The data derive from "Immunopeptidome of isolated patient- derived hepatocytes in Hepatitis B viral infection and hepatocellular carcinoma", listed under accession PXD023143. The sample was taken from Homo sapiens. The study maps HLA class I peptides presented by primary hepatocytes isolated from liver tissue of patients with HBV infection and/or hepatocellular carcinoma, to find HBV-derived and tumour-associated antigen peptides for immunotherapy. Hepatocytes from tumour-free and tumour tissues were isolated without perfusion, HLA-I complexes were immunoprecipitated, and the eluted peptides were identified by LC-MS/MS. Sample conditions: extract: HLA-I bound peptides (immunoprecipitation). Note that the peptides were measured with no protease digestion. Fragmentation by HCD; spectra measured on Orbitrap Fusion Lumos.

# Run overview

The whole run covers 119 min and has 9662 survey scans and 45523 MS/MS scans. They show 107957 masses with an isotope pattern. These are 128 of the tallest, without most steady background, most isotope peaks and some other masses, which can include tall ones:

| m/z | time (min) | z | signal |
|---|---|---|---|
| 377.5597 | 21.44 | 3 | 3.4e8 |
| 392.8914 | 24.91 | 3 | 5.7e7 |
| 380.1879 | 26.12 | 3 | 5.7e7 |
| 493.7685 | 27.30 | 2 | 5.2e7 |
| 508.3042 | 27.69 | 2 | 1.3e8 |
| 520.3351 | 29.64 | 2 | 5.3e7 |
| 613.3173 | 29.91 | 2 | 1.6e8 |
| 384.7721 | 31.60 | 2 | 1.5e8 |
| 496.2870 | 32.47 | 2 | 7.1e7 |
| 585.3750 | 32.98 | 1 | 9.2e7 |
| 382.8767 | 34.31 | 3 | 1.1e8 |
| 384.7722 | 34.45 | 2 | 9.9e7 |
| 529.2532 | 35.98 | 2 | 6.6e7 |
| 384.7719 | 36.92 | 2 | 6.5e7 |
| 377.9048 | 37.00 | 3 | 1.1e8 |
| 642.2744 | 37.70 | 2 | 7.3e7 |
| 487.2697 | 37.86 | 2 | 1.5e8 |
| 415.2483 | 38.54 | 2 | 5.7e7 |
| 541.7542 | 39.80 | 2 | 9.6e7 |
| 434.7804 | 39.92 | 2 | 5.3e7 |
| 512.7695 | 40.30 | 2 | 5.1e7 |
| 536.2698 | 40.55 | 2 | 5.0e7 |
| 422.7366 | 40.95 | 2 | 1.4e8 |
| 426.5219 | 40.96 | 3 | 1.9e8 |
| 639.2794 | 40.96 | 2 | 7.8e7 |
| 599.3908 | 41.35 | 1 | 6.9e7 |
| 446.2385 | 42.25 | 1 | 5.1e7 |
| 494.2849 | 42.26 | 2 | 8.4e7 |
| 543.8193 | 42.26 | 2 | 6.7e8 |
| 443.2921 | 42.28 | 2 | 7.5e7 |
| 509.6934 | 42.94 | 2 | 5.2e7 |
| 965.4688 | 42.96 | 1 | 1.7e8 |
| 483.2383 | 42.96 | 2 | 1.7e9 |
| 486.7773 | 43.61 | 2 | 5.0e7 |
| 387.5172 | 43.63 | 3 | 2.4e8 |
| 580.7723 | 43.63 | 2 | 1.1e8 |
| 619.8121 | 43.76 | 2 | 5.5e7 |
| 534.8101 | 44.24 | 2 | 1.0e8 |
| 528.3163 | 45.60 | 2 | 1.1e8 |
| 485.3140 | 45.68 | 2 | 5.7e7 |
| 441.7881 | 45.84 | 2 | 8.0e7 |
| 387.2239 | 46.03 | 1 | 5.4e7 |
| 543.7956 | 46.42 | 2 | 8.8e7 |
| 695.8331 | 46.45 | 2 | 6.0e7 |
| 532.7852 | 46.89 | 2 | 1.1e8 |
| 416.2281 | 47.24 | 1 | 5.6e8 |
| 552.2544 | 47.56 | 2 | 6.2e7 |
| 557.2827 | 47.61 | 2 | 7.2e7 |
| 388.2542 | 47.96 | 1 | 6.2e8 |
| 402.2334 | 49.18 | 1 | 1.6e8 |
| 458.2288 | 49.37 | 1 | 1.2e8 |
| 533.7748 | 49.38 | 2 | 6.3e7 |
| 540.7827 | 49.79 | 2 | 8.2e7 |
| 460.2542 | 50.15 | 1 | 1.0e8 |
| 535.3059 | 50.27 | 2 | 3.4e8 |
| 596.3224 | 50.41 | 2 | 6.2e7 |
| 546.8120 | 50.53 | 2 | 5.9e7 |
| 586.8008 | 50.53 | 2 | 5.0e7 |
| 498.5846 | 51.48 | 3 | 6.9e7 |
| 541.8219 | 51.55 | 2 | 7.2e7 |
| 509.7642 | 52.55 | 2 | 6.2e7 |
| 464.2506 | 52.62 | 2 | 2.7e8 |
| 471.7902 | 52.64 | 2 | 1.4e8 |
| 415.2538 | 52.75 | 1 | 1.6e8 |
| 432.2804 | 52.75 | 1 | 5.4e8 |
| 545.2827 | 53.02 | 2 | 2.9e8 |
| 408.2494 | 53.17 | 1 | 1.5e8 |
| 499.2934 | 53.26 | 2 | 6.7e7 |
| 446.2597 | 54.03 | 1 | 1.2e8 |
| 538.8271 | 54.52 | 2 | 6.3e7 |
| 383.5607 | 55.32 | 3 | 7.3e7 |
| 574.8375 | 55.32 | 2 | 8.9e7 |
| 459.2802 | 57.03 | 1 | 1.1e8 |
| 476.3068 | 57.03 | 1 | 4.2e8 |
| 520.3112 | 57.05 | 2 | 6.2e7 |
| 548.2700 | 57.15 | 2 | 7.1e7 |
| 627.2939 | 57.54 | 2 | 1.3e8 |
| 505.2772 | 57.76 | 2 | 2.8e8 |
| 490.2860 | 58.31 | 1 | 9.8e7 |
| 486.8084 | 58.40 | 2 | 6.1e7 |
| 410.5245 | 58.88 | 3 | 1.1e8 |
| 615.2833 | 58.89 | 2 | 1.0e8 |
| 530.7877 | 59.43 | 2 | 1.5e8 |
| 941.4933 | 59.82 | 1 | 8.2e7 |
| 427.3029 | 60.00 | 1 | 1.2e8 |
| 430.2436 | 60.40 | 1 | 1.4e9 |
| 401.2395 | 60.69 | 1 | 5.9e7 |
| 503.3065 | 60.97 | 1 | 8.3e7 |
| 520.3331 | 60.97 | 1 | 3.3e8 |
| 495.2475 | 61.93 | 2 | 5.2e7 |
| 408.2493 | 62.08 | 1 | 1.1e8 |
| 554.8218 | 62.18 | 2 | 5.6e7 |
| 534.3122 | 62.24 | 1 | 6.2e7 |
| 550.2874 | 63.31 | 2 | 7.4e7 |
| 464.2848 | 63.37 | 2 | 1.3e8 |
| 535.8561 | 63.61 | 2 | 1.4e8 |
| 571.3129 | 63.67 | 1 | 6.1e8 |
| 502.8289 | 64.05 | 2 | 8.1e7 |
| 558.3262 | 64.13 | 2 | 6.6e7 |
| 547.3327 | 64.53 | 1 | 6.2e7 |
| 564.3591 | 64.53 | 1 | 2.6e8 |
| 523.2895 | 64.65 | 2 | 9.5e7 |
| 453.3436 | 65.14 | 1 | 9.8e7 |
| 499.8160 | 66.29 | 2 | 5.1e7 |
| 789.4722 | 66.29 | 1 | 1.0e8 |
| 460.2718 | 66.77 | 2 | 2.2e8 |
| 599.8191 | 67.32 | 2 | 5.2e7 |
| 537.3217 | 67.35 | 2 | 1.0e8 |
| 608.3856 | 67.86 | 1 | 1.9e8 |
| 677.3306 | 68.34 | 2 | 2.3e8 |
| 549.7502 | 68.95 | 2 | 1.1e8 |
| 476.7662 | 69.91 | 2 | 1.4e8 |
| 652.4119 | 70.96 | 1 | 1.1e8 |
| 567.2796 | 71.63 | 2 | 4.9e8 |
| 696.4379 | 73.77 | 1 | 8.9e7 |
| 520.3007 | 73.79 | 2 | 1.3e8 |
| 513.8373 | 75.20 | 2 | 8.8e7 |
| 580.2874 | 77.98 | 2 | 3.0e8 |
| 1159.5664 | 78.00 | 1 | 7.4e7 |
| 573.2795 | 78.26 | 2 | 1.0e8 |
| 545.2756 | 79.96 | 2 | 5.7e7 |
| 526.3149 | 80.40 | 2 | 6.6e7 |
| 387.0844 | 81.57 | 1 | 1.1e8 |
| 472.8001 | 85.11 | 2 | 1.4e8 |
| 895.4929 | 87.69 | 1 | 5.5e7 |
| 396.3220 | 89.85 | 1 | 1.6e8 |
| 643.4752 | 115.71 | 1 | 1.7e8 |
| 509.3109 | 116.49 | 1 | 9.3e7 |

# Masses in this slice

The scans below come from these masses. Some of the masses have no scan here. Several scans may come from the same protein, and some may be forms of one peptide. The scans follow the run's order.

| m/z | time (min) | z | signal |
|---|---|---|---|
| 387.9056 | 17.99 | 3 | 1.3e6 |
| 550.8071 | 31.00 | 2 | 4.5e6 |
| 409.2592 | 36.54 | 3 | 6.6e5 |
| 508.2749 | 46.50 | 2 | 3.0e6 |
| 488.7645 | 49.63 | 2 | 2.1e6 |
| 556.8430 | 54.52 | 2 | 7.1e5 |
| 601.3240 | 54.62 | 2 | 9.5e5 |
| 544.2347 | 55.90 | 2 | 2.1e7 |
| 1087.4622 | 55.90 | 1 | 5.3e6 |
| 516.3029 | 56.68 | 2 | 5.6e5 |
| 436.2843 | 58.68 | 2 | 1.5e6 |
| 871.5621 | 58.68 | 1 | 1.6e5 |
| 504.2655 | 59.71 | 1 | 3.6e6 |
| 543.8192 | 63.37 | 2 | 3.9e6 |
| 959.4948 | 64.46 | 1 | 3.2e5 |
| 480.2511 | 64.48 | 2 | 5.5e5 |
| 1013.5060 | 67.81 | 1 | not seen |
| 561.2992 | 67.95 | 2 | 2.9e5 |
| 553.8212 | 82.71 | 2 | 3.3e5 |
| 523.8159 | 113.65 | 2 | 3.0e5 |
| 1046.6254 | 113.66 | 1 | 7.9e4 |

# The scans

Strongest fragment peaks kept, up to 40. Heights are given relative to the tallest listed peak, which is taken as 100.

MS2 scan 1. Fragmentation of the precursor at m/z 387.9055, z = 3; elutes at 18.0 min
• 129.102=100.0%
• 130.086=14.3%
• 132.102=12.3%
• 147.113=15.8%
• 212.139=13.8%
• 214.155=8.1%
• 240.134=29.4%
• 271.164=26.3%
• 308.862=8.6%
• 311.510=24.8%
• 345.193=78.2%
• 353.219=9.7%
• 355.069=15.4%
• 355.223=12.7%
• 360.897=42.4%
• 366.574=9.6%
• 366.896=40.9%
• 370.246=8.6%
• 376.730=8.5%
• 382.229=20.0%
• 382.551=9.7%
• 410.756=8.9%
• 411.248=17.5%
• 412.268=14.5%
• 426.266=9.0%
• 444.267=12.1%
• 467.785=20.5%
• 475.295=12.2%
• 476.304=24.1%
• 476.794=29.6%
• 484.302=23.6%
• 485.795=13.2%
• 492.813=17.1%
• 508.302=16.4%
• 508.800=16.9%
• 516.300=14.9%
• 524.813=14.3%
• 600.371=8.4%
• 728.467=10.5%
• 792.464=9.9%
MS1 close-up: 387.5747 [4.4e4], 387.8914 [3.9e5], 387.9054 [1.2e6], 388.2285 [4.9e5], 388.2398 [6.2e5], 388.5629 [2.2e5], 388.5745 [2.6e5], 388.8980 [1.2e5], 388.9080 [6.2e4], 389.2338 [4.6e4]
Sequence: no confident match

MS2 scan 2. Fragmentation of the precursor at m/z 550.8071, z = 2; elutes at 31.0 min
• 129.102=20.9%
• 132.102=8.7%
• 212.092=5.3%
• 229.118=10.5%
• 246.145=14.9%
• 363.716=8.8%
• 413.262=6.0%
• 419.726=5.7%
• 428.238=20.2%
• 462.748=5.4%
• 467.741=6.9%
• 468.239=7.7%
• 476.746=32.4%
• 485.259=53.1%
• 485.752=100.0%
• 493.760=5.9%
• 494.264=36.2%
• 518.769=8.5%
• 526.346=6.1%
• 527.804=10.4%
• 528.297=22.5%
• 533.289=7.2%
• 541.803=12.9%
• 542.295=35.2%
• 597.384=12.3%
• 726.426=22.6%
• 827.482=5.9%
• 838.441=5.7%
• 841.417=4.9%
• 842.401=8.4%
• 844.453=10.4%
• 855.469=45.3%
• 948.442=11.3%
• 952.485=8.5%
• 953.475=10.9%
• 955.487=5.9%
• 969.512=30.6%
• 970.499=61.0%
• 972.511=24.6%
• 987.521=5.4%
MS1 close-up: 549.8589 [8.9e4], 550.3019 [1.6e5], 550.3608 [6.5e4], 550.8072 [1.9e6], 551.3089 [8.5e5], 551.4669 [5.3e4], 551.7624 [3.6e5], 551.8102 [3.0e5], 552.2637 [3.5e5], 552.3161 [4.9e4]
Sequence: KQRIAEENI (prob. 99%)
What each peak is:
• 129.102=20.9% (n/a)
• 132.102=8.7% (y1)
• 212.092=5.3% (n/a)
• 229.118=10.5% (y2-NH3)
• 246.145=14.9% (y2)
• 363.716=8.8% (b6++)
• 413.262=6.0% (b3)
• 419.726=5.7% (b7-NH3++)
• 428.238=20.2% (b7++)
• 462.748=5.4% (n/a)
• 467.741=6.9% (n/a)
• 468.239=7.7% (n/a)
• 476.746=32.4% (b8-NH3++)
• 485.259=53.1% (b8++)
• 485.752=100.0% (n/a)
• 493.760=5.9% (n/a)
• 494.264=36.2% (n/a)
• 518.769=8.5% (n/a)
• 526.346=6.1% (b4)
• 527.804=10.4% (n/a)
• 528.297=22.5% (n/a)
• 533.289=7.2% (n/a)
• 541.803=12.9% (precursor-H2O++)
• 542.295=35.2% (precursor-NH3++)
• 597.384=12.3% (b5)
• 726.426=22.6% (b6)
• 827.482=5.9% (n/a)
• 838.441=5.7% (b7-NH3)
• 841.417=4.9% (n/a)
• 842.401=8.4% (n/a)
• 844.453=10.4% (y7)
• 855.469=45.3% (b7)
• 948.442=11.3% (n/a)
• 952.485=8.5% (b8-NH3)
• 953.475=10.9% (n/a)
• 955.487=5.9% (y8-NH3)
• 969.512=30.6% (b8)
• 970.499=61.0% (n/a)
• 972.511=24.6% (y8)
• 987.521=5.4% (n/a)

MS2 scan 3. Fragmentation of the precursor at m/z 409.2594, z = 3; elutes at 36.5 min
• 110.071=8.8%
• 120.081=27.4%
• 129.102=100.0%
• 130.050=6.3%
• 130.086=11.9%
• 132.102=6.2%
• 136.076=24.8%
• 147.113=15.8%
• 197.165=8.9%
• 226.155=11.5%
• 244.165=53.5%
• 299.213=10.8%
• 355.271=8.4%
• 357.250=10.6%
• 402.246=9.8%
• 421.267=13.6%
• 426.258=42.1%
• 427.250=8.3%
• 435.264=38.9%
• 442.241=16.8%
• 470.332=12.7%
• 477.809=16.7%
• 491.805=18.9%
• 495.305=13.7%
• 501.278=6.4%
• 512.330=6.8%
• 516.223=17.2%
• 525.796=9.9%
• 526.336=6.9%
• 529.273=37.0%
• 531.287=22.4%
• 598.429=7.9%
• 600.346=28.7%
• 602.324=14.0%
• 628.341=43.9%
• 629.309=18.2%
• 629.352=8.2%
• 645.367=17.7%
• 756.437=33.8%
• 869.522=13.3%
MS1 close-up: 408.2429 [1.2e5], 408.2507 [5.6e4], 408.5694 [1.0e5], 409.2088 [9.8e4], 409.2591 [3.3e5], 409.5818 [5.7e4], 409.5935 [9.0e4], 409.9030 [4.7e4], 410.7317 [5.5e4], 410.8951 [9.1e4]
Sequence: GRVESVKILPK (prob. 99%)
What each peak is:
• 110.071=8.8% (n/a)
• 120.081=27.4% (n/a)
• 129.102=100.0% (y1-H2O)
• 130.050=6.3% (n/a)
• 130.086=11.9% (y1-NH3)
• 132.102=6.2% (n/a)
• 136.076=24.8% (n/a)
• 147.113=15.8% (y1)
• 197.165=8.9% (n/a)
• 226.155=11.5% (y2-H2O)
• 244.165=53.5% (y2)
• 299.213=10.8% (n/a)
• 355.271=8.4% (internal KIL)
• 357.250=10.6% (y3)
• 402.246=9.8% (n/a)
• 421.267=13.6% (n/a)
• 426.258=42.1% (b8-H2O++)
• 427.250=8.3% (n/a)
• 435.264=38.9% (b8++)
• 442.241=16.8% (b4)
• 470.332=12.7% (y4)
• 477.809=16.7% (n/a)
• 491.805=18.9% (b9++)
• 495.305=13.7% (n/a)
• 501.278=6.4% (a5)
• 512.330=6.8% (n/a)
• 516.223=17.2% (n/a)
• 525.796=9.9% (n/a)
• 526.336=6.9% (n/a)
• 529.273=37.0% (b5)
• 531.287=22.4% (n/a)
• 598.429=7.9% (y5)
• 600.346=28.7% (a6)
• 602.324=14.0% (n/a)
• 628.341=43.9% (b6)
• 629.309=18.2% (n/a)
• 629.352=8.2% (n/a)
• 645.367=17.7% (n/a)
• 756.437=33.8% (b7)
• 869.522=13.3% (b8)
Probably co-isolated: KRLNLAENRL, charge 3, m/z 409.58; its peaks: 132.10 (y1); 402.25 (y3); 512.33 (b4); 531.29 (y4); 602.32 (y5)

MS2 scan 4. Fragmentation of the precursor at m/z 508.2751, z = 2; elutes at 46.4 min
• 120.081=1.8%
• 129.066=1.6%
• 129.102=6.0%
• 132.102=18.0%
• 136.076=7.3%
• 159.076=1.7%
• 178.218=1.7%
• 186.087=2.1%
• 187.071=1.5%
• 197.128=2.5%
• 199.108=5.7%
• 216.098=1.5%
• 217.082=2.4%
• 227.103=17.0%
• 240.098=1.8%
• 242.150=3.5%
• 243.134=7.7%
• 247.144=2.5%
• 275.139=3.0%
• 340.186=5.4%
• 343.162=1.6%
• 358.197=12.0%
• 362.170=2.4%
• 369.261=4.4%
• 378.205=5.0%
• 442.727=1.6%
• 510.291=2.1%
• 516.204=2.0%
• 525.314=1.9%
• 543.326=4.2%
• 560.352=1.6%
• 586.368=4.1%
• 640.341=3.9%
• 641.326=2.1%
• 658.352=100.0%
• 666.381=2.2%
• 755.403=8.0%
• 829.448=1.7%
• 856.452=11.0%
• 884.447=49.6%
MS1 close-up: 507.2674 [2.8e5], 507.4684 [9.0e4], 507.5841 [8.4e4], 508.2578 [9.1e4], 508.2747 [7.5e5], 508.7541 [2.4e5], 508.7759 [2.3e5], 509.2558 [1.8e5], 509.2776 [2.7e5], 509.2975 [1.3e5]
Sequence: RLVSSDPEI (prob. 99%)
What each peak is:
• 120.081=1.8% (n/a)
• 129.066=1.6% (n/a)
• 129.102=6.0% (n/a)
• 132.102=18.0% (y1)
• 136.076=7.3% (n/a)
• 159.076=1.7% (n/a)
• 178.218=1.7% (n/a)
• 186.087=2.1% (n/a)
• 187.071=1.5% (n/a)
• 197.128=2.5% (n/a)
• 199.108=5.7% (internal PE-CO)
• 216.098=1.5% (n/a)
• 217.082=2.4% (n/a)
• 227.103=17.0% (internal PE)
• 240.098=1.8% (n/a)
• 242.150=3.5% (n/a)
• 243.134=7.7% (y2-H2O)
• 247.144=2.5% (n/a)
• 275.139=3.0% (n/a)
• 340.186=5.4% (y3-H2O)
• 343.162=1.6% (n/a)
• 358.197=12.0% (y3)
• 362.170=2.4% (n/a)
• 369.261=4.4% (b3)
• 378.205=5.0% (b7++)
• 442.727=1.6% (b8++)
• 510.291=2.1% (n/a)
• 516.204=2.0% (n/a)
• 525.314=1.9% (b5-H2O)
• 543.326=4.2% (b5)
• 560.352=1.6% (n/a)
• 586.368=4.1% (n/a)
• 640.341=3.9% (b6-H2O)
• 641.326=2.1% (b6-NH3)
• 658.352=100.0% (b6)
• 666.381=2.2% (n/a)
• 755.403=8.0% (b7)
• 829.448=1.7% (n/a)
• 856.452=11.0% (a8)
• 884.447=49.6% (b8)

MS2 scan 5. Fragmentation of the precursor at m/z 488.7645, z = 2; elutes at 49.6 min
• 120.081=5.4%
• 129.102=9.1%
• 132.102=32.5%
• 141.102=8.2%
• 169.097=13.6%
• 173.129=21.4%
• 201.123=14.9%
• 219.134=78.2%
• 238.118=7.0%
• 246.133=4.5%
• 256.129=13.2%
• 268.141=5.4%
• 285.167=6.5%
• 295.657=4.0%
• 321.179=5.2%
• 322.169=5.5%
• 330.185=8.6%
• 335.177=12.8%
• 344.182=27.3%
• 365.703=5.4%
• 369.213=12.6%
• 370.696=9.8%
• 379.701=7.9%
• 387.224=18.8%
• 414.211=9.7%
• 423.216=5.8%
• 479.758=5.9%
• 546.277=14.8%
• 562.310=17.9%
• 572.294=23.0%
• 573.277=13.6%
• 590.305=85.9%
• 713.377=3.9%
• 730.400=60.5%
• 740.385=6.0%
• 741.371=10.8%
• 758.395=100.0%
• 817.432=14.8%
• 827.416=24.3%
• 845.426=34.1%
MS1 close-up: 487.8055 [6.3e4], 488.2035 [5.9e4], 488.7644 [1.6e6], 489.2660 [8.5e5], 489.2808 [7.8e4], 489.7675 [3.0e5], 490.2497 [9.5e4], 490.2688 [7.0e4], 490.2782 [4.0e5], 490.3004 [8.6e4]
Sequence: QRFGTPASL (prob. 99%)
What each peak is:
• 120.081=5.4% (imm. F)
• 129.102=9.1% (n/a)
• 132.102=32.5% (y1)
• 141.102=8.2% (internal PA-CO)
• 169.097=13.6% (internal PA)
• 173.129=21.4% (n/a)
• 201.123=14.9% (y2-H2O)
• 219.134=78.2% (y2)
• 238.118=7.0% (internal GTP-H2O)
• 246.133=4.5% (n/a)
• 256.129=13.2% (internal GTP)
• 268.141=5.4% (b2-NH3)
• 285.167=6.5% (b2)
• 295.657=4.0% (b5++)
• 321.179=5.2% (n/a)
• 322.169=5.5% (n/a)
• 330.185=8.6% (n/a)
• 335.177=12.8% (b6-H2O++)
• 344.182=27.3% (b6++)
• 365.703=5.4% (n/a)
• 369.213=12.6% (y4-H2O)
• 370.696=9.8% (b7-H2O++)
• 379.701=7.9% (b7++)
• 387.224=18.8% (y4)
• 414.211=9.7% (b8-H2O++)
• 423.216=5.8% (b8++)
• 479.758=5.9% (precursor-H2O++)
• 546.277=14.8% (n/a)
• 562.310=17.9% (a5)
• 572.294=23.0% (b5-H2O)
• 573.277=13.6% (b5-NH3)
• 590.305=85.9% (b5)
• 713.377=3.9% (n/a)
• 730.400=60.5% (a7)
• 740.385=6.0% (b7-H2O)
• 741.371=10.8% (b7-NH3)
• 758.395=100.0% (b7)
• 817.432=14.8% (a8)
• 827.416=24.3% (b8-H2O)
• 845.426=34.1% (b8)

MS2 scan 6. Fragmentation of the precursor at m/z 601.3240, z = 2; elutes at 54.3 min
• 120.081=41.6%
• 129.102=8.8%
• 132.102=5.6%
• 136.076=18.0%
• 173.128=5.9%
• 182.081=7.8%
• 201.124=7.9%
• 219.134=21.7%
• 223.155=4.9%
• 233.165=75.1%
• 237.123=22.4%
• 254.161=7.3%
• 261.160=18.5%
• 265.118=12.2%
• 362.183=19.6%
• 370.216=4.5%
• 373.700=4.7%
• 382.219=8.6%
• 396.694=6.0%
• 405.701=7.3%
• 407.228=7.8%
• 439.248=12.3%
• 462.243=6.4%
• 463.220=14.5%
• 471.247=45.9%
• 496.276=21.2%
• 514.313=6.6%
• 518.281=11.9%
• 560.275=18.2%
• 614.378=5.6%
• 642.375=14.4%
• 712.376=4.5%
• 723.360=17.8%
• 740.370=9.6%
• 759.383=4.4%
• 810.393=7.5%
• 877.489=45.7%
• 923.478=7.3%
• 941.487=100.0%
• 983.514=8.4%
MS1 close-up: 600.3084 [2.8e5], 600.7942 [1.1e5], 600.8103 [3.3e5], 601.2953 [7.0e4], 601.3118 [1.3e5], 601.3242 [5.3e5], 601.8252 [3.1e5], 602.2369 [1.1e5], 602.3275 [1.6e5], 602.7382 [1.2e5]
Sequence: FLPRQPPM(ox)SL (prob. 99%)
What each peak is:
• 120.081=41.6% (imm. F)
• 129.102=8.8% (n/a)
• 132.102=5.6% (y1)
• 136.076=18.0% (n/a)
• 173.128=5.9% (n/a)
• 182.081=7.8% (n/a)
• 201.124=7.9% (y2-H2O)
• 219.134=21.7% (y2)
• 223.155=4.9% (n/a)
• 233.165=75.1% (a2)
• 237.123=22.4% (n/a)
• 254.161=7.3% (internal PR)
• 261.160=18.5% (b2)
• 265.118=12.2% (n/a)
• 362.183=19.6% (n/a)
• 370.216=4.5% (b6++)
• 373.700=4.7% (n/a)
• 382.219=8.6% (internal PRQ)
• 396.694=6.0% (n/a)
• 405.701=7.3% (n/a)
• 407.228=7.8% (n/a)
• 439.248=12.3% (y8-CH4SO++)
• 462.243=6.4% (y8-H2O++)
• 463.220=14.5% (y4)
• 471.247=45.9% (y8++)
• 496.276=21.2% (y5-CH4SO)
• 514.313=6.6% (b4)
• 518.281=11.9% (n/a)
• 560.275=18.2% (y5)
• 614.378=5.6% (a5)
• 642.375=14.4% (b5)
• 712.376=4.5% (n/a)
• 723.360=17.8% (internal PRQPPM(ox))
• 740.370=9.6% (n/a)
• 759.383=4.4% (n/a)
• 810.393=7.5% (n/a)
• 877.489=45.7% (y8-CH4SO)
• 923.478=7.3% (y8-H2O)
• 941.487=100.0% (y8)
• 983.514=8.4% (b8)

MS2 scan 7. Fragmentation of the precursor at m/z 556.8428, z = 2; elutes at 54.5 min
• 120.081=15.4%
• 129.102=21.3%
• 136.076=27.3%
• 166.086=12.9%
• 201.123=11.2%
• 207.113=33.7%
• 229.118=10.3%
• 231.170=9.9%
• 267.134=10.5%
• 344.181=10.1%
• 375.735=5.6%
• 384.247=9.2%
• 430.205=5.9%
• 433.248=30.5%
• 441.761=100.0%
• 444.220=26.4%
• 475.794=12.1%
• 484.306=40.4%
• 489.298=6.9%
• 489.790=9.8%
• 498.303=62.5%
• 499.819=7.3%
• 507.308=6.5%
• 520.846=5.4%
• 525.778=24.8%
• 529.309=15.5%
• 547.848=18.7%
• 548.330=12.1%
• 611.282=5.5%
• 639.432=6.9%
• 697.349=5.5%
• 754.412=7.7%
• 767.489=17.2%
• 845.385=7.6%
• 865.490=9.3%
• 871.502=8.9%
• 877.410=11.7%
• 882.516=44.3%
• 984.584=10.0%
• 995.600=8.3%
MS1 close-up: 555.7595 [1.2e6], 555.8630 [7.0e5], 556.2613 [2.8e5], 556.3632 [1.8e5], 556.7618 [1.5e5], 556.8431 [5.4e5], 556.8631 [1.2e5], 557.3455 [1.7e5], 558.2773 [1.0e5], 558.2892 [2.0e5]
Sequence: KLRQLQDLV (prob. 99%)
What each peak is:
• 120.081=15.4% (n/a)
• 129.102=21.3% (n/a)
• 136.076=27.3% (n/a)
• 166.086=12.9% (n/a)
• 201.123=11.2% (internal DL-CO)
• 207.113=33.7% (n/a)
• 229.118=10.3% (internal DL)
• 231.170=9.9% (y2)
• 267.134=10.5% (n/a)
• 344.181=10.1% (n/a)
• 375.735=5.6% (b6-NH3++)
• 384.247=9.2% (b6++)
• 430.205=5.9% (n/a)
• 433.248=30.5% (b7-NH3++)
• 441.761=100.0% (b7++)
• 444.220=26.4% (n/a)
• 475.794=12.1% (n/a)
• 484.306=40.4% (n/a)
• 489.298=6.9% (b8-H2O++)
• 489.790=9.8% (b8-NH3++)
• 498.303=62.5% (b8++)
• 499.819=7.3% (n/a)
• 507.308=6.5% (n/a)
• 520.846=5.4% (n/a)
• 525.778=24.8% (n/a)
• 529.309=15.5% (n/a)
• 547.848=18.7% (n/a)
• 548.330=12.1% (precursor-NH3++)
• 611.282=5.5% (n/a)
• 639.432=6.9% (b5)
• 697.349=5.5% (n/a)
• 754.412=7.7% (n/a)
• 767.489=17.2% (b6)
• 845.385=7.6% (n/a)
• 865.490=9.3% (b7-NH3)
• 871.502=8.9% (y7)
• 877.410=11.7% (n/a)
• 882.516=44.3% (b7)
• 984.584=10.0% (y8)
• 995.600=8.3% (b8)

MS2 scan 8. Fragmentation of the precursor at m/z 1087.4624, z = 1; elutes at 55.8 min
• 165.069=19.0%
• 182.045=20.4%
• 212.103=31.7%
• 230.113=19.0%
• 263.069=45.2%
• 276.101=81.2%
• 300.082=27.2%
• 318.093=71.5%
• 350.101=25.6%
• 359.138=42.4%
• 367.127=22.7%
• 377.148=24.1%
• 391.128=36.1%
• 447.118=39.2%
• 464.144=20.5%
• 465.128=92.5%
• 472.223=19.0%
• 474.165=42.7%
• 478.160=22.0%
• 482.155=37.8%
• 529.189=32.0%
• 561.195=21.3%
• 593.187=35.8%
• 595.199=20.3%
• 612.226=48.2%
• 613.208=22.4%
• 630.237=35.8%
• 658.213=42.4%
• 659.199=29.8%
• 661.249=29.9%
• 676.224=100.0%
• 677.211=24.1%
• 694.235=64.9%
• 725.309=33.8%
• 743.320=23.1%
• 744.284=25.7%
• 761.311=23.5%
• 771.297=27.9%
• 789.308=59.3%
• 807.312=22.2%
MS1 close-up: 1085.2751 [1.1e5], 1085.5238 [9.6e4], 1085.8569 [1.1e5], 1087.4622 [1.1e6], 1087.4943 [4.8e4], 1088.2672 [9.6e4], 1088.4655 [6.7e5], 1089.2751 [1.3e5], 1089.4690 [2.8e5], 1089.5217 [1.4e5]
Sequence: DSDM(ox)QTLVY (prob. 99%)
What each peak is:
• 165.069=19.0% (n/a)
• 182.045=20.4% (n/a)
• 212.103=31.7% (n/a)
• 230.113=19.0% (n/a)
• 263.069=45.2% (n/a)
• 276.101=81.2% (n/a)
• 300.082=27.2% (n/a)
• 318.093=71.5% (b3)
• 350.101=25.6% (internal SDM(ox))
• 359.138=42.4% (internal M(ox)QT-H2O)
• 367.127=22.7% (n/a)
• 377.148=24.1% (internal M(ox)QT)
• 391.128=36.1% (internal DM(ox)Q)
• 447.118=39.2% (b4-H2O)
• 464.144=20.5% (n/a)
• 465.128=92.5% (b4)
• 472.223=19.0% (n/a)
• 474.165=42.7% (n/a)
• 478.160=22.0% (internal SDM(ox)Q)
• 482.155=37.8% (n/a)
• 529.189=32.0% (b5-CH4SO)
• 561.195=21.3% (n/a)
• 593.187=35.8% (b5)
• 595.199=20.3% (n/a)
• 612.226=48.2% (n/a)
• 613.208=22.4% (n/a)
• 630.237=35.8% (b6-CH4SO)
• 658.213=42.4% (n/a)
• 659.199=29.8% (n/a)
• 661.249=29.9% (n/a)
• 676.224=100.0% (b6-H2O)
• 677.211=24.1% (b6-NH3)
• 694.235=64.9% (b6)
• 725.309=33.8% (n/a)
• 743.320=23.1% (b7-CH4SO)
• 744.284=25.7% (n/a)
• 761.311=23.5% (n/a)
• 771.297=27.9% (n/a)
• 789.308=59.3% (b7-H2O)
• 807.312=22.2% (b7)

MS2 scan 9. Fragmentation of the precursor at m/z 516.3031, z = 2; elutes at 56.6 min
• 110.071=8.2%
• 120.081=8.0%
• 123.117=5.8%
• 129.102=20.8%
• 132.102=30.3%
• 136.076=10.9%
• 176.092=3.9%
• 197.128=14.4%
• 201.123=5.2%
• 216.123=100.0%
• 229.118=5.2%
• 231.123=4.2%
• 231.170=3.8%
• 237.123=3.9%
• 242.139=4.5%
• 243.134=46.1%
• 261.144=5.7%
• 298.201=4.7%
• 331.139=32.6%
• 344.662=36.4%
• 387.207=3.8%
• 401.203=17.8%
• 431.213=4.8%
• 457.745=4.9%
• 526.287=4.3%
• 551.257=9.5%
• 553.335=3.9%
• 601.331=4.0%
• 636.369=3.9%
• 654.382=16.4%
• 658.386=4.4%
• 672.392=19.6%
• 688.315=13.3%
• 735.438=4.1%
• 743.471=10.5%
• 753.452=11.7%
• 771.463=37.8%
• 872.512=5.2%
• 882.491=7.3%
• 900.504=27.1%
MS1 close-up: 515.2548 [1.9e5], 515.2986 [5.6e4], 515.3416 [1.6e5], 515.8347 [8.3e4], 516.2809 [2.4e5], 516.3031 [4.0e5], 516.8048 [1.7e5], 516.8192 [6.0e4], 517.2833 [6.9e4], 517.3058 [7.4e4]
Sequence: KVLETTVEI (prob. 90%)
What each peak is:
• 110.071=8.2% (n/a)
• 120.081=8.0% (n/a)
• 123.117=5.8% (n/a)
• 129.102=20.8% (n/a)
• 132.102=30.3% (y1)
• 136.076=10.9% (n/a)
• 176.092=3.9% (n/a)
• 197.128=14.4% (n/a)
• 201.123=5.2% (n/a)
• 216.123=100.0% (n/a)
• 229.118=5.2% (n/a)
• 231.123=4.2% (n/a)
• 231.170=3.8% (n/a)
• 237.123=3.9% (n/a)
• 242.139=4.5% (n/a)
• 243.134=46.1% (y2-H2O)
• 261.144=5.7% (y2)
• 298.201=4.7% (n/a)
• 331.139=32.6% (n/a)
• 344.662=36.4% (n/a)
• 387.207=3.8% (n/a)
• 401.203=17.8% (n/a)
• 431.213=4.8% (internal ETTV)
• 457.745=4.9% (n/a)
• 526.287=4.3% (n/a)
• 551.257=9.5% (n/a)
• 553.335=3.9% (b5-H2O)
• 601.331=4.0% (n/a)
• 636.369=3.9% (n/a)
• 654.382=16.4% (b6-H2O)
• 658.386=4.4% (n/a)
• 672.392=19.6% (b6)
• 688.315=13.3% (n/a)
• 735.438=4.1% (n/a)
• 743.471=10.5% (a7)
• 753.452=11.7% (b7-H2O)
• 771.463=37.8% (b7)
• 872.512=5.2% (a8)
• 882.491=7.3% (b8-H2O)
• 900.504=27.1% (b8)

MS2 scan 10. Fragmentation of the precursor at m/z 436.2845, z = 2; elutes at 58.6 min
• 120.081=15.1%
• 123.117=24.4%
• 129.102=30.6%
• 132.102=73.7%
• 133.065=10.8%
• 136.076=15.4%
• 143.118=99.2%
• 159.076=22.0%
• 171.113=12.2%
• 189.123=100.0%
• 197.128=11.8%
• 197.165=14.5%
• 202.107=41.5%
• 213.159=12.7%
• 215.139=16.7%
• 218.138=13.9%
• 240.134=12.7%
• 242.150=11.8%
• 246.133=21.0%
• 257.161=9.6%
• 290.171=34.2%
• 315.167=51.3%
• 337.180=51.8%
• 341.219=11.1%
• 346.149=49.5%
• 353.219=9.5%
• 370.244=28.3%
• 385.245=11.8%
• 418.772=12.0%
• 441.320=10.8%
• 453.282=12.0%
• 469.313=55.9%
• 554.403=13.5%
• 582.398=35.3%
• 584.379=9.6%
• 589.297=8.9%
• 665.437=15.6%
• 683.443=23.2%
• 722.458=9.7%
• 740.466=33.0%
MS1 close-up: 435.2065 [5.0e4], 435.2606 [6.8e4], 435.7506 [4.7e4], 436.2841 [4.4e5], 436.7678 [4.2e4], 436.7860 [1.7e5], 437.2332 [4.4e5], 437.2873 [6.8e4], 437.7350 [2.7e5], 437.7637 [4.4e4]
Sequence: KQIVLTGI (prob. 99%)
What each peak is:
• 120.081=15.1% (n/a)
• 123.117=24.4% (n/a)
• 129.102=30.6% (n/a)
• 132.102=73.7% (y1)
• 133.065=10.8% (n/a)
• 136.076=15.4% (n/a)
• 143.118=99.2% (n/a)
• 159.076=22.0% (internal TG)
• 171.113=12.2% (y2-H2O)
• 189.123=100.0% (y2)
• 197.128=11.8% (internal LT-H2O)
• 197.165=14.5% (n/a)
• 202.107=41.5% (n/a)
• 213.159=12.7% (internal IV)
• 215.139=16.7% (internal LT)
• 218.138=13.9% (n/a)
• 240.134=12.7% (b2-NH3)
• 242.150=11.8% (internal QI)
• 246.133=21.0% (n/a)
• 257.161=9.6% (b2)
• 290.171=34.2% (y3)
• 315.167=51.3% (n/a)
• 337.180=51.8% (n/a)
• 341.219=11.1% (internal QIV)
• 346.149=49.5% (n/a)
• 353.219=9.5% (b3-NH3)
• 370.244=28.3% (b3)
• 385.245=11.8% (y4-H2O)
• 418.772=12.0% (n/a)
• 441.320=10.8% (a4)
• 453.282=12.0% (n/a)
• 469.313=55.9% (b4)
• 554.403=13.5% (a5)
• 582.398=35.3% (b5)
• 584.379=9.6% (n/a)
• 589.297=8.9% (n/a)
• 665.437=15.6% (b6-H2O)
• 683.443=23.2% (b6)
• 722.458=9.7% (b7-H2O)
• 740.466=33.0% (b7)

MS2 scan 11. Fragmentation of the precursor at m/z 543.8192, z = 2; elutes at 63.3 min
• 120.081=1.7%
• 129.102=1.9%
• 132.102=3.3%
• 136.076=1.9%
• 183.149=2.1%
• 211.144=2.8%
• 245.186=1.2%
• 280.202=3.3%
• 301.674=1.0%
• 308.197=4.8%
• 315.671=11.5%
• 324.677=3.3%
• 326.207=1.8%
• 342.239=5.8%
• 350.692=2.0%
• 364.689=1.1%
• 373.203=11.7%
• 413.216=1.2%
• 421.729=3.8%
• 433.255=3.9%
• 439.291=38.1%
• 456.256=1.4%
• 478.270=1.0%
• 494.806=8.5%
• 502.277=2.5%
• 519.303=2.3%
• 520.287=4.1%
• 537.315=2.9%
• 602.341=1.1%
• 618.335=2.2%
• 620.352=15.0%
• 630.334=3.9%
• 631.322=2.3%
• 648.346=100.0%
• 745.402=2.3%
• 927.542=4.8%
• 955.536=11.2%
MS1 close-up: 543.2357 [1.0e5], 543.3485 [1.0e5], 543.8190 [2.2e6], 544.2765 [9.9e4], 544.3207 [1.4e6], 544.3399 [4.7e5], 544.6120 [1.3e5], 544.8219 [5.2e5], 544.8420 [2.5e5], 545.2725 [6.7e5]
Sequence: RYISQPPLL (prob. 99%)
What each peak is:
• 120.081=1.7% (n/a)
• 129.102=1.9% (n/a)
• 132.102=3.3% (y1)
• 136.076=1.9% (imm. Y)
• 183.149=2.1% (internal PL-CO)
• 211.144=2.8% (internal PL)
• 245.186=1.2% (y2)
• 280.202=3.3% (n/a)
• 301.674=1.0% (n/a)
• 308.197=4.8% (internal PPL)
• 315.671=11.5% (b5-H2O++)
• 324.677=3.3% (b5++)
• 326.207=1.8% (n/a)
• 342.239=5.8% (y3)
• 350.692=2.0% (n/a)
• 364.689=1.1% (b6-NH3++)
• 373.203=11.7% (b6++)
• 413.216=1.2% (b7-NH3++)
• 421.729=3.8% (b7++)
• 433.255=3.9% (b3)
• 439.291=38.1% (y4)
• 456.256=1.4% (n/a)
• 478.270=1.0% (b8++)
• 494.806=8.5% (n/a)
• 502.277=2.5% (b4-H2O)
• 519.303=2.3% (n/a)
• 520.287=4.1% (b4)
• 537.315=2.9% (n/a)
• 602.341=1.1% (n/a)
• 618.335=2.2% (n/a)
• 620.352=15.0% (a5)
• 630.334=3.9% (b5-H2O)
• 631.322=2.3% (b5-NH3)
• 648.346=100.0% (b5)
• 745.402=2.3% (b6)
• 927.542=4.8% (a8)
• 955.536=11.2% (b8)

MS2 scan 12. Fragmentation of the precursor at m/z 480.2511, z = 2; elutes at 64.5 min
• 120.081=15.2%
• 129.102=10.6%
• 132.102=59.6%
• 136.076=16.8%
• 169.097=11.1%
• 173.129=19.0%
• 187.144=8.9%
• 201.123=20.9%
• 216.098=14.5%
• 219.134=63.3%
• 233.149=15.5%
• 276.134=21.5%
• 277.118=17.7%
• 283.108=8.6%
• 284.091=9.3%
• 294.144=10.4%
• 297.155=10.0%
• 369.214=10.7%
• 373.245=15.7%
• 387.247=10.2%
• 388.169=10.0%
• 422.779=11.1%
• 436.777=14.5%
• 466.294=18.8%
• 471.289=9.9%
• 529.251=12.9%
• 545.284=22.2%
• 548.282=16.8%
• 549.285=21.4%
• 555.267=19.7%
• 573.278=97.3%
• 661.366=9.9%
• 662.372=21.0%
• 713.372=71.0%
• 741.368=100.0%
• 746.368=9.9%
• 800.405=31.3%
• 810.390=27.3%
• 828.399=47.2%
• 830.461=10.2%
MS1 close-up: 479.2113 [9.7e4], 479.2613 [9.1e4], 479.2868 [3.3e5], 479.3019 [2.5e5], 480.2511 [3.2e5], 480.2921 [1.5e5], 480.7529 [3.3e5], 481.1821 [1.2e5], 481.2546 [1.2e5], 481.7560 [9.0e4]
Relative to scan 5, this peptide measures about 17.03 Da lighter. The peaks in common include that scan's y1 and y2. Shifted by that mass: that scan's b5 to 573.28, b7 to 741.37, b8 to 828.40.
Sequence: (pyro)-QRFGTPASL (prob. 99%)
What each peak is:
• 120.081=15.2% (imm. F)
• 129.102=10.6% (n/a)
• 132.102=59.6% (y1)
• 136.076=16.8% (n/a)
• 169.097=11.1% (internal PA)
• 173.129=19.0% (n/a)
• 187.144=8.9% (n/a)
• 201.123=20.9% (y2-H2O)
• 216.098=14.5% (n/a)
• 219.134=63.3% (y2)
• 233.149=15.5% (n/a)
• 276.134=21.5% (n/a)
• 277.118=17.7% (n/a)
• 283.108=8.6% (n/a)
• 284.091=9.3% (n/a)
• 294.144=10.4% (n/a)
• 297.155=10.0% (n/a)
• 369.214=10.7% (y4-H2O)
• 373.245=15.7% (n/a)
• 387.247=10.2% (n/a)
• 388.169=10.0% (n/a)
• 422.779=11.1% (n/a)
• 436.777=14.5% (n/a)
• 466.294=18.8% (n/a)
• 471.289=9.9% (n/a)
• 529.251=12.9% (n/a)
• 545.284=22.2% (a5)
• 548.282=16.8% (n/a)
• 549.285=21.4% (n/a)
• 555.267=19.7% (b5-H2O)
• 573.278=97.3% (b5)
• 661.366=9.9% (n/a)
• 662.372=21.0% (n/a)
• 713.372=71.0% (a7)
• 741.368=100.0% (b7)
• 746.368=9.9% (n/a)
• 800.405=31.3% (a8)
• 810.390=27.3% (b8-H2O)
• 828.399=47.2% (b8)
• 830.461=10.2% (n/a)

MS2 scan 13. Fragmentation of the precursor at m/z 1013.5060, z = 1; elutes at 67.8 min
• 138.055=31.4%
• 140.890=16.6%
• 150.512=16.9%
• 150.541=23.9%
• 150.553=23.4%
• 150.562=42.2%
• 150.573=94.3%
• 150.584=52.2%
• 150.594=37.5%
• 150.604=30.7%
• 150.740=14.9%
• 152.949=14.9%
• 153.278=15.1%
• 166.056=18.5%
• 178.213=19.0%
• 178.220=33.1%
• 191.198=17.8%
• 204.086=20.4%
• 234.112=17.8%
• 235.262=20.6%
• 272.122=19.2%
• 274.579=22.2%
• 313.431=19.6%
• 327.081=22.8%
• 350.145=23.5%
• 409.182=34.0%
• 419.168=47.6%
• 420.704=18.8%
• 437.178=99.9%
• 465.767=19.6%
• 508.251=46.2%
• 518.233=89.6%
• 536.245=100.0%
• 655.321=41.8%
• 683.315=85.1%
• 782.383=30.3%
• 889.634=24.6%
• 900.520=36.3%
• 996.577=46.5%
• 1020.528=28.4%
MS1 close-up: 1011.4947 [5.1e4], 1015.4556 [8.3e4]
Sequence: (pyro)-QTHSVFVNV (prob. 99%)
What each peak is:
• 138.055=31.4% (n/a)
• 140.890=16.6% (n/a)
• 150.512=16.9% (n/a)
• 150.541=23.9% (n/a)
• 150.553=23.4% (n/a)
• 150.562=42.2% (n/a)
• 150.573=94.3% (n/a)
• 150.584=52.2% (n/a)
• 150.594=37.5% (n/a)
• 150.604=30.7% (n/a)
• 150.740=14.9% (n/a)
• 152.949=14.9% (n/a)
• 153.278=15.1% (n/a)
• 166.056=18.5% (n/a)
• 178.213=19.0% (n/a)
• 178.220=33.1% (n/a)
• 191.198=17.8% (n/a)
• 204.086=20.4% (n/a)
• 234.112=17.8% (n/a)
• 235.262=20.6% (n/a)
• 272.122=19.2% (n/a)
• 274.579=22.2% (n/a)
• 313.431=19.6% (n/a)
• 327.081=22.8% (n/a)
• 350.145=23.5% (b3)
• 409.182=34.0% (a4)
• 419.168=47.6% (b4-H2O)
• 420.704=18.8% (n/a)
• 437.178=99.9% (b4)
• 465.767=19.6% (n/a)
• 508.251=46.2% (a5)
• 518.233=89.6% (b5-H2O)
• 536.245=100.0% (b5)
• 655.321=41.8% (a6)
• 683.315=85.1% (b6)
• 782.383=30.3% (b7)
• 889.634=24.6% (n/a)
• 900.520=36.3% (n/a)
• 996.577=46.5% (n/a)
• 1020.528=28.4% (n/a)

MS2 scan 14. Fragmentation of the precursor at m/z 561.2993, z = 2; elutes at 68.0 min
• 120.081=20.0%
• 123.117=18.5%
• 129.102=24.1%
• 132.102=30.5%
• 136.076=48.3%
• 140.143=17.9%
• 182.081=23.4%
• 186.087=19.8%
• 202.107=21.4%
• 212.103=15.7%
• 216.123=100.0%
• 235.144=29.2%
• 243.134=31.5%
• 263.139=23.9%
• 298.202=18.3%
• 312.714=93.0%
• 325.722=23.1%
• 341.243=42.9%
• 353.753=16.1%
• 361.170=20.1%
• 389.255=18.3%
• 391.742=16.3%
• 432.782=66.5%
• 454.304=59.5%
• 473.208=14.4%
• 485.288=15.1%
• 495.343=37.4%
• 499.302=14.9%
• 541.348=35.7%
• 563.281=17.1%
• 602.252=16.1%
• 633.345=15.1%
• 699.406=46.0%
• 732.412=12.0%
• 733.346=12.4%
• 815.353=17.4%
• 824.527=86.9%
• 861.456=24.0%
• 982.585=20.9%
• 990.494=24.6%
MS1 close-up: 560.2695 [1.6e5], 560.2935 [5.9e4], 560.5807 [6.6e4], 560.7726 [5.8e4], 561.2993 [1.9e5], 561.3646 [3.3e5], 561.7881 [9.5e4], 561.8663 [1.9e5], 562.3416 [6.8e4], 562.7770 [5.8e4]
Sequence: KLFPM(ox)VEEI (prob. 99%)
What each peak is:
• 120.081=20.0% (imm. F)
• 123.117=18.5% (n/a)
• 129.102=24.1% (n/a)
• 132.102=30.5% (y1)
• 136.076=48.3% (n/a)
• 140.143=17.9% (n/a)
• 182.081=23.4% (n/a)
• 186.087=19.8% (n/a)
• 202.107=21.4% (n/a)
• 212.103=15.7% (n/a)
• 216.123=100.0% (n/a)
• 235.144=29.2% (b4-NH3++)
• 243.134=31.5% (y2-H2O)
• 263.139=23.9% (n/a)
• 298.202=18.3% (n/a)
• 312.714=93.0% (n/a)
• 325.722=23.1% (n/a)
• 341.243=42.9% (n/a)
• 353.753=16.1% (n/a)
• 361.170=20.1% (n/a)
• 389.255=18.3% (b3)
• 391.742=16.3% (n/a)
• 432.782=66.5% (n/a)
• 454.304=59.5% (n/a)
• 473.208=14.4% (n/a)
• 485.288=15.1% (n/a)
• 495.343=37.4% (n/a)
• 499.302=14.9% (n/a)
• 541.348=35.7% (n/a)
• 563.281=17.1% (n/a)
• 602.252=16.1% (n/a)
• 633.345=15.1% (b5)
• 699.406=46.0% (n/a)
• 732.412=12.0% (b6)
• 733.346=12.4% (y6)
• 815.353=17.4% (n/a)
• 824.527=86.9% (n/a)
• 861.456=24.0% (b7)
• 982.585=20.9% (n/a)
• 990.494=24.6% (b8)

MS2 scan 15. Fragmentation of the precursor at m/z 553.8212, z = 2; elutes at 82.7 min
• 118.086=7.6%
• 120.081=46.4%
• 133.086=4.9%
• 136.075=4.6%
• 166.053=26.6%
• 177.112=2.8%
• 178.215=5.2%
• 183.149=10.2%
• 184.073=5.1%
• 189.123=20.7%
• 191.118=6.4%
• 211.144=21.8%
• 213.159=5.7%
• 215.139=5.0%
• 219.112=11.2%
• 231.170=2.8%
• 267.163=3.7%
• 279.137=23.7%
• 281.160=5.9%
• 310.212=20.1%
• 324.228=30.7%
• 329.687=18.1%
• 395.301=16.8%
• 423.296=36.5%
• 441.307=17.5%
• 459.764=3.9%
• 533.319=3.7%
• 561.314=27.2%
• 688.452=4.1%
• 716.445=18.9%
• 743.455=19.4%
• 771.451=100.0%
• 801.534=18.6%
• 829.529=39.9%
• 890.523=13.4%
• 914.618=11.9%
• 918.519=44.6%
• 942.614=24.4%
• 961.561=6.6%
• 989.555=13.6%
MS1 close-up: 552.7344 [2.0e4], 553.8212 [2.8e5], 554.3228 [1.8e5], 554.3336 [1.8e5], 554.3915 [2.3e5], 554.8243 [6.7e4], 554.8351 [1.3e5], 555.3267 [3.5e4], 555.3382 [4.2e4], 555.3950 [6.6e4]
Sequence: RQYLPIFAV (prob. 99%)
What each peak is:
• 118.086=7.6% (y1)
• 120.081=46.4% (imm. F)
• 133.086=4.9% (n/a)
• 136.075=4.6% (imm. Y)
• 166.053=26.6% (n/a)
• 177.112=2.8% (n/a)
• 178.215=5.2% (n/a)
• 183.149=10.2% (internal LP-CO)
• 184.073=5.1% (n/a)
• 189.123=20.7% (y2)
• 191.118=6.4% (internal FA-CO)
• 211.144=21.8% (internal LP)
• 213.159=5.7% (n/a)
• 215.139=5.0% (n/a)
• 219.112=11.2% (internal FA)
• 231.170=2.8% (n/a)
• 267.163=3.7% (n/a)
• 279.137=23.7% (n/a)
• 281.160=5.9% (b4++)
• 310.212=20.1% (n/a)
• 324.228=30.7% (internal LPI)
• 329.687=18.1% (b5++)
• 395.301=16.8% (n/a)
• 423.296=36.5% (n/a)
• 441.307=17.5% (n/a)
• 459.764=3.9% (b7++)
• 533.319=3.7% (a4)
• 561.314=27.2% (b4)
• 688.452=4.1% (n/a)
• 716.445=18.9% (n/a)
• 743.455=19.4% (a6)
• 771.451=100.0% (b6)
• 801.534=18.6% (n/a)
• 829.529=39.9% (n/a)
• 890.523=13.4% (a7)
• 914.618=11.9% (n/a)
• 918.519=44.6% (b7)
• 942.614=24.4% (n/a)
• 961.561=6.6% (a8)
• 989.555=13.6% (b8)

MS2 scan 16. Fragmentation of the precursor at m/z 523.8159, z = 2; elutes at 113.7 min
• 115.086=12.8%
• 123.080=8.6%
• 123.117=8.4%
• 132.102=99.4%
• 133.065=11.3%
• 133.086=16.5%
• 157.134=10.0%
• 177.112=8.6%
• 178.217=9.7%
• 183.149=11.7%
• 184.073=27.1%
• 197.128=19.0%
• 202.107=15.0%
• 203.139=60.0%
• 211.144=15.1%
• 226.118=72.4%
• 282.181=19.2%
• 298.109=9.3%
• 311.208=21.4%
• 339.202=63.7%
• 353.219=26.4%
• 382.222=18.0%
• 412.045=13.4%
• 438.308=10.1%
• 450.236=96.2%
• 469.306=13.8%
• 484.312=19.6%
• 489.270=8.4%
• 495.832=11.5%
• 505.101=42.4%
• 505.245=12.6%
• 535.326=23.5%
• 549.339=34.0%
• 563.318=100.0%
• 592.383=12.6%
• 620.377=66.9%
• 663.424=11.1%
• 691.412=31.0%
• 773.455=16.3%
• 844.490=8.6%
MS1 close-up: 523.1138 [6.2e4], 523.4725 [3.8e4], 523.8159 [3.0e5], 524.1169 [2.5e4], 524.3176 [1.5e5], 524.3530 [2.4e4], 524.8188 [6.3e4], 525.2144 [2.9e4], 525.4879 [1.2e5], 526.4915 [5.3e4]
Sequence: (pyro)-QLPQLPLAAL (prob. 99%)
What each peak is:
• 115.086=12.8% (n/a)
• 123.080=8.6% (n/a)
• 123.117=8.4% (n/a)
• 132.102=99.4% (y1)
• 133.065=11.3% (n/a)
• 133.086=16.5% (n/a)
• 157.134=10.0% (n/a)
• 177.112=8.6% (n/a)
• 178.217=9.7% (n/a)
• 183.149=11.7% (n/a)
• 184.073=27.1% (n/a)
• 197.128=19.0% (a2)
• 202.107=15.0% (n/a)
• 203.139=60.0% (y2)
• 211.144=15.1% (n/a)
• 226.118=72.4% (n/a)
• 282.181=19.2% (internal PLA)
• 298.109=9.3% (n/a)
• 311.208=21.4% (n/a)
• 339.202=63.7% (internal LPQ)
• 353.219=26.4% (internal PLAA)
• 382.222=18.0% (n/a)
• 412.045=13.4% (n/a)
• 438.308=10.1% (n/a)
• 450.236=96.2% (b4)
• 469.306=13.8% (n/a)
• 484.312=19.6% (y5)
• 489.270=8.4% (n/a)
• 495.832=11.5% (n/a)
• 505.101=42.4% (n/a)
• 505.245=12.6% (n/a)
• 535.326=23.5% (a5)
• 549.339=34.0% (internal PQLPL)
• 563.318=100.0% (b5)
• 592.383=12.6% (n/a)
• 620.377=66.9% (internal PQLPLA)
• 663.424=11.1% (n/a)
• 691.412=31.0% (n/a)
• 773.455=16.3% (b7)
• 844.490=8.6% (b8)

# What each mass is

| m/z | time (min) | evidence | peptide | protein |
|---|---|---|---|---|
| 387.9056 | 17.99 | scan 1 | unknown | - |
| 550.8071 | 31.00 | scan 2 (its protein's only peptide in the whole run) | KQRIAEENI | FAM50A (rests on one peptide) |
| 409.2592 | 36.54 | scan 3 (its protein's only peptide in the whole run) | GRVESVKILPK | SPEN (rests on one peptide) |
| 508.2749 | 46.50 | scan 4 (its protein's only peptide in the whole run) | RLVSSDPEI | NUDC (rests on one peptide) |
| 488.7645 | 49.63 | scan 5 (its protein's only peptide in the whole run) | QRFGTPASL | FYB1 (rests on one peptide) |
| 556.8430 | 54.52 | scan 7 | KLRQLQDLV | PCM1 |
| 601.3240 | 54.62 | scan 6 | FLPRQPPM(ox)SL | FLII |
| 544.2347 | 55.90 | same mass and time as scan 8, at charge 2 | DSDM(ox)QTLVY | VPS51 |
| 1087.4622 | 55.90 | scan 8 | DSDM(ox)QTLVY | VPS51 |
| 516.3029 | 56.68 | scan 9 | KVLETTVEI | VPS35 |
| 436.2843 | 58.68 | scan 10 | KQIVLTGI | VPS35 |
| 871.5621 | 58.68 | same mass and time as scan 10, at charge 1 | KQIVLTGI | VPS35 |
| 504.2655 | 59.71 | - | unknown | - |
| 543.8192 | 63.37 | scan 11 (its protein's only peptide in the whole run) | RYISQPPLL | EDEM3 (rests on one peptide) |
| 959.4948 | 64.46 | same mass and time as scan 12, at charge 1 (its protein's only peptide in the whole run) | (pyro)-QRFGTPASL | FYB1 (rests on one peptide) |
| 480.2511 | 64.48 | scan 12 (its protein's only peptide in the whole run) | (pyro)-QRFGTPASL | FYB1 (rests on one peptide) |
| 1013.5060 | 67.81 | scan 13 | (pyro)-QTHSVFVNV | SBDS |
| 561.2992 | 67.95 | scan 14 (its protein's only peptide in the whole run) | KLFPM(ox)VEEI | PDE9A (rests on one peptide) |
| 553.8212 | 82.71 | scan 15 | RQYLPIFAV | DHX38 |
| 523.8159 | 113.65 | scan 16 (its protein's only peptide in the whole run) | (pyro)-QLPQLPLAAL | F8A1 (rests on one peptide) |
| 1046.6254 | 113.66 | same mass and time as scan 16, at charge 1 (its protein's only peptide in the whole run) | (pyro)-QLPQLPLAAL | F8A1 (rests on one peptide) |

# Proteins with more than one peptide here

- Scans 9 and 10: 2 peptides of Vacuolar protein sorting-associated protein 35 (VPS35, Q96QK1). These scans cover residues 239-246 and 371-379 of its 796 residues.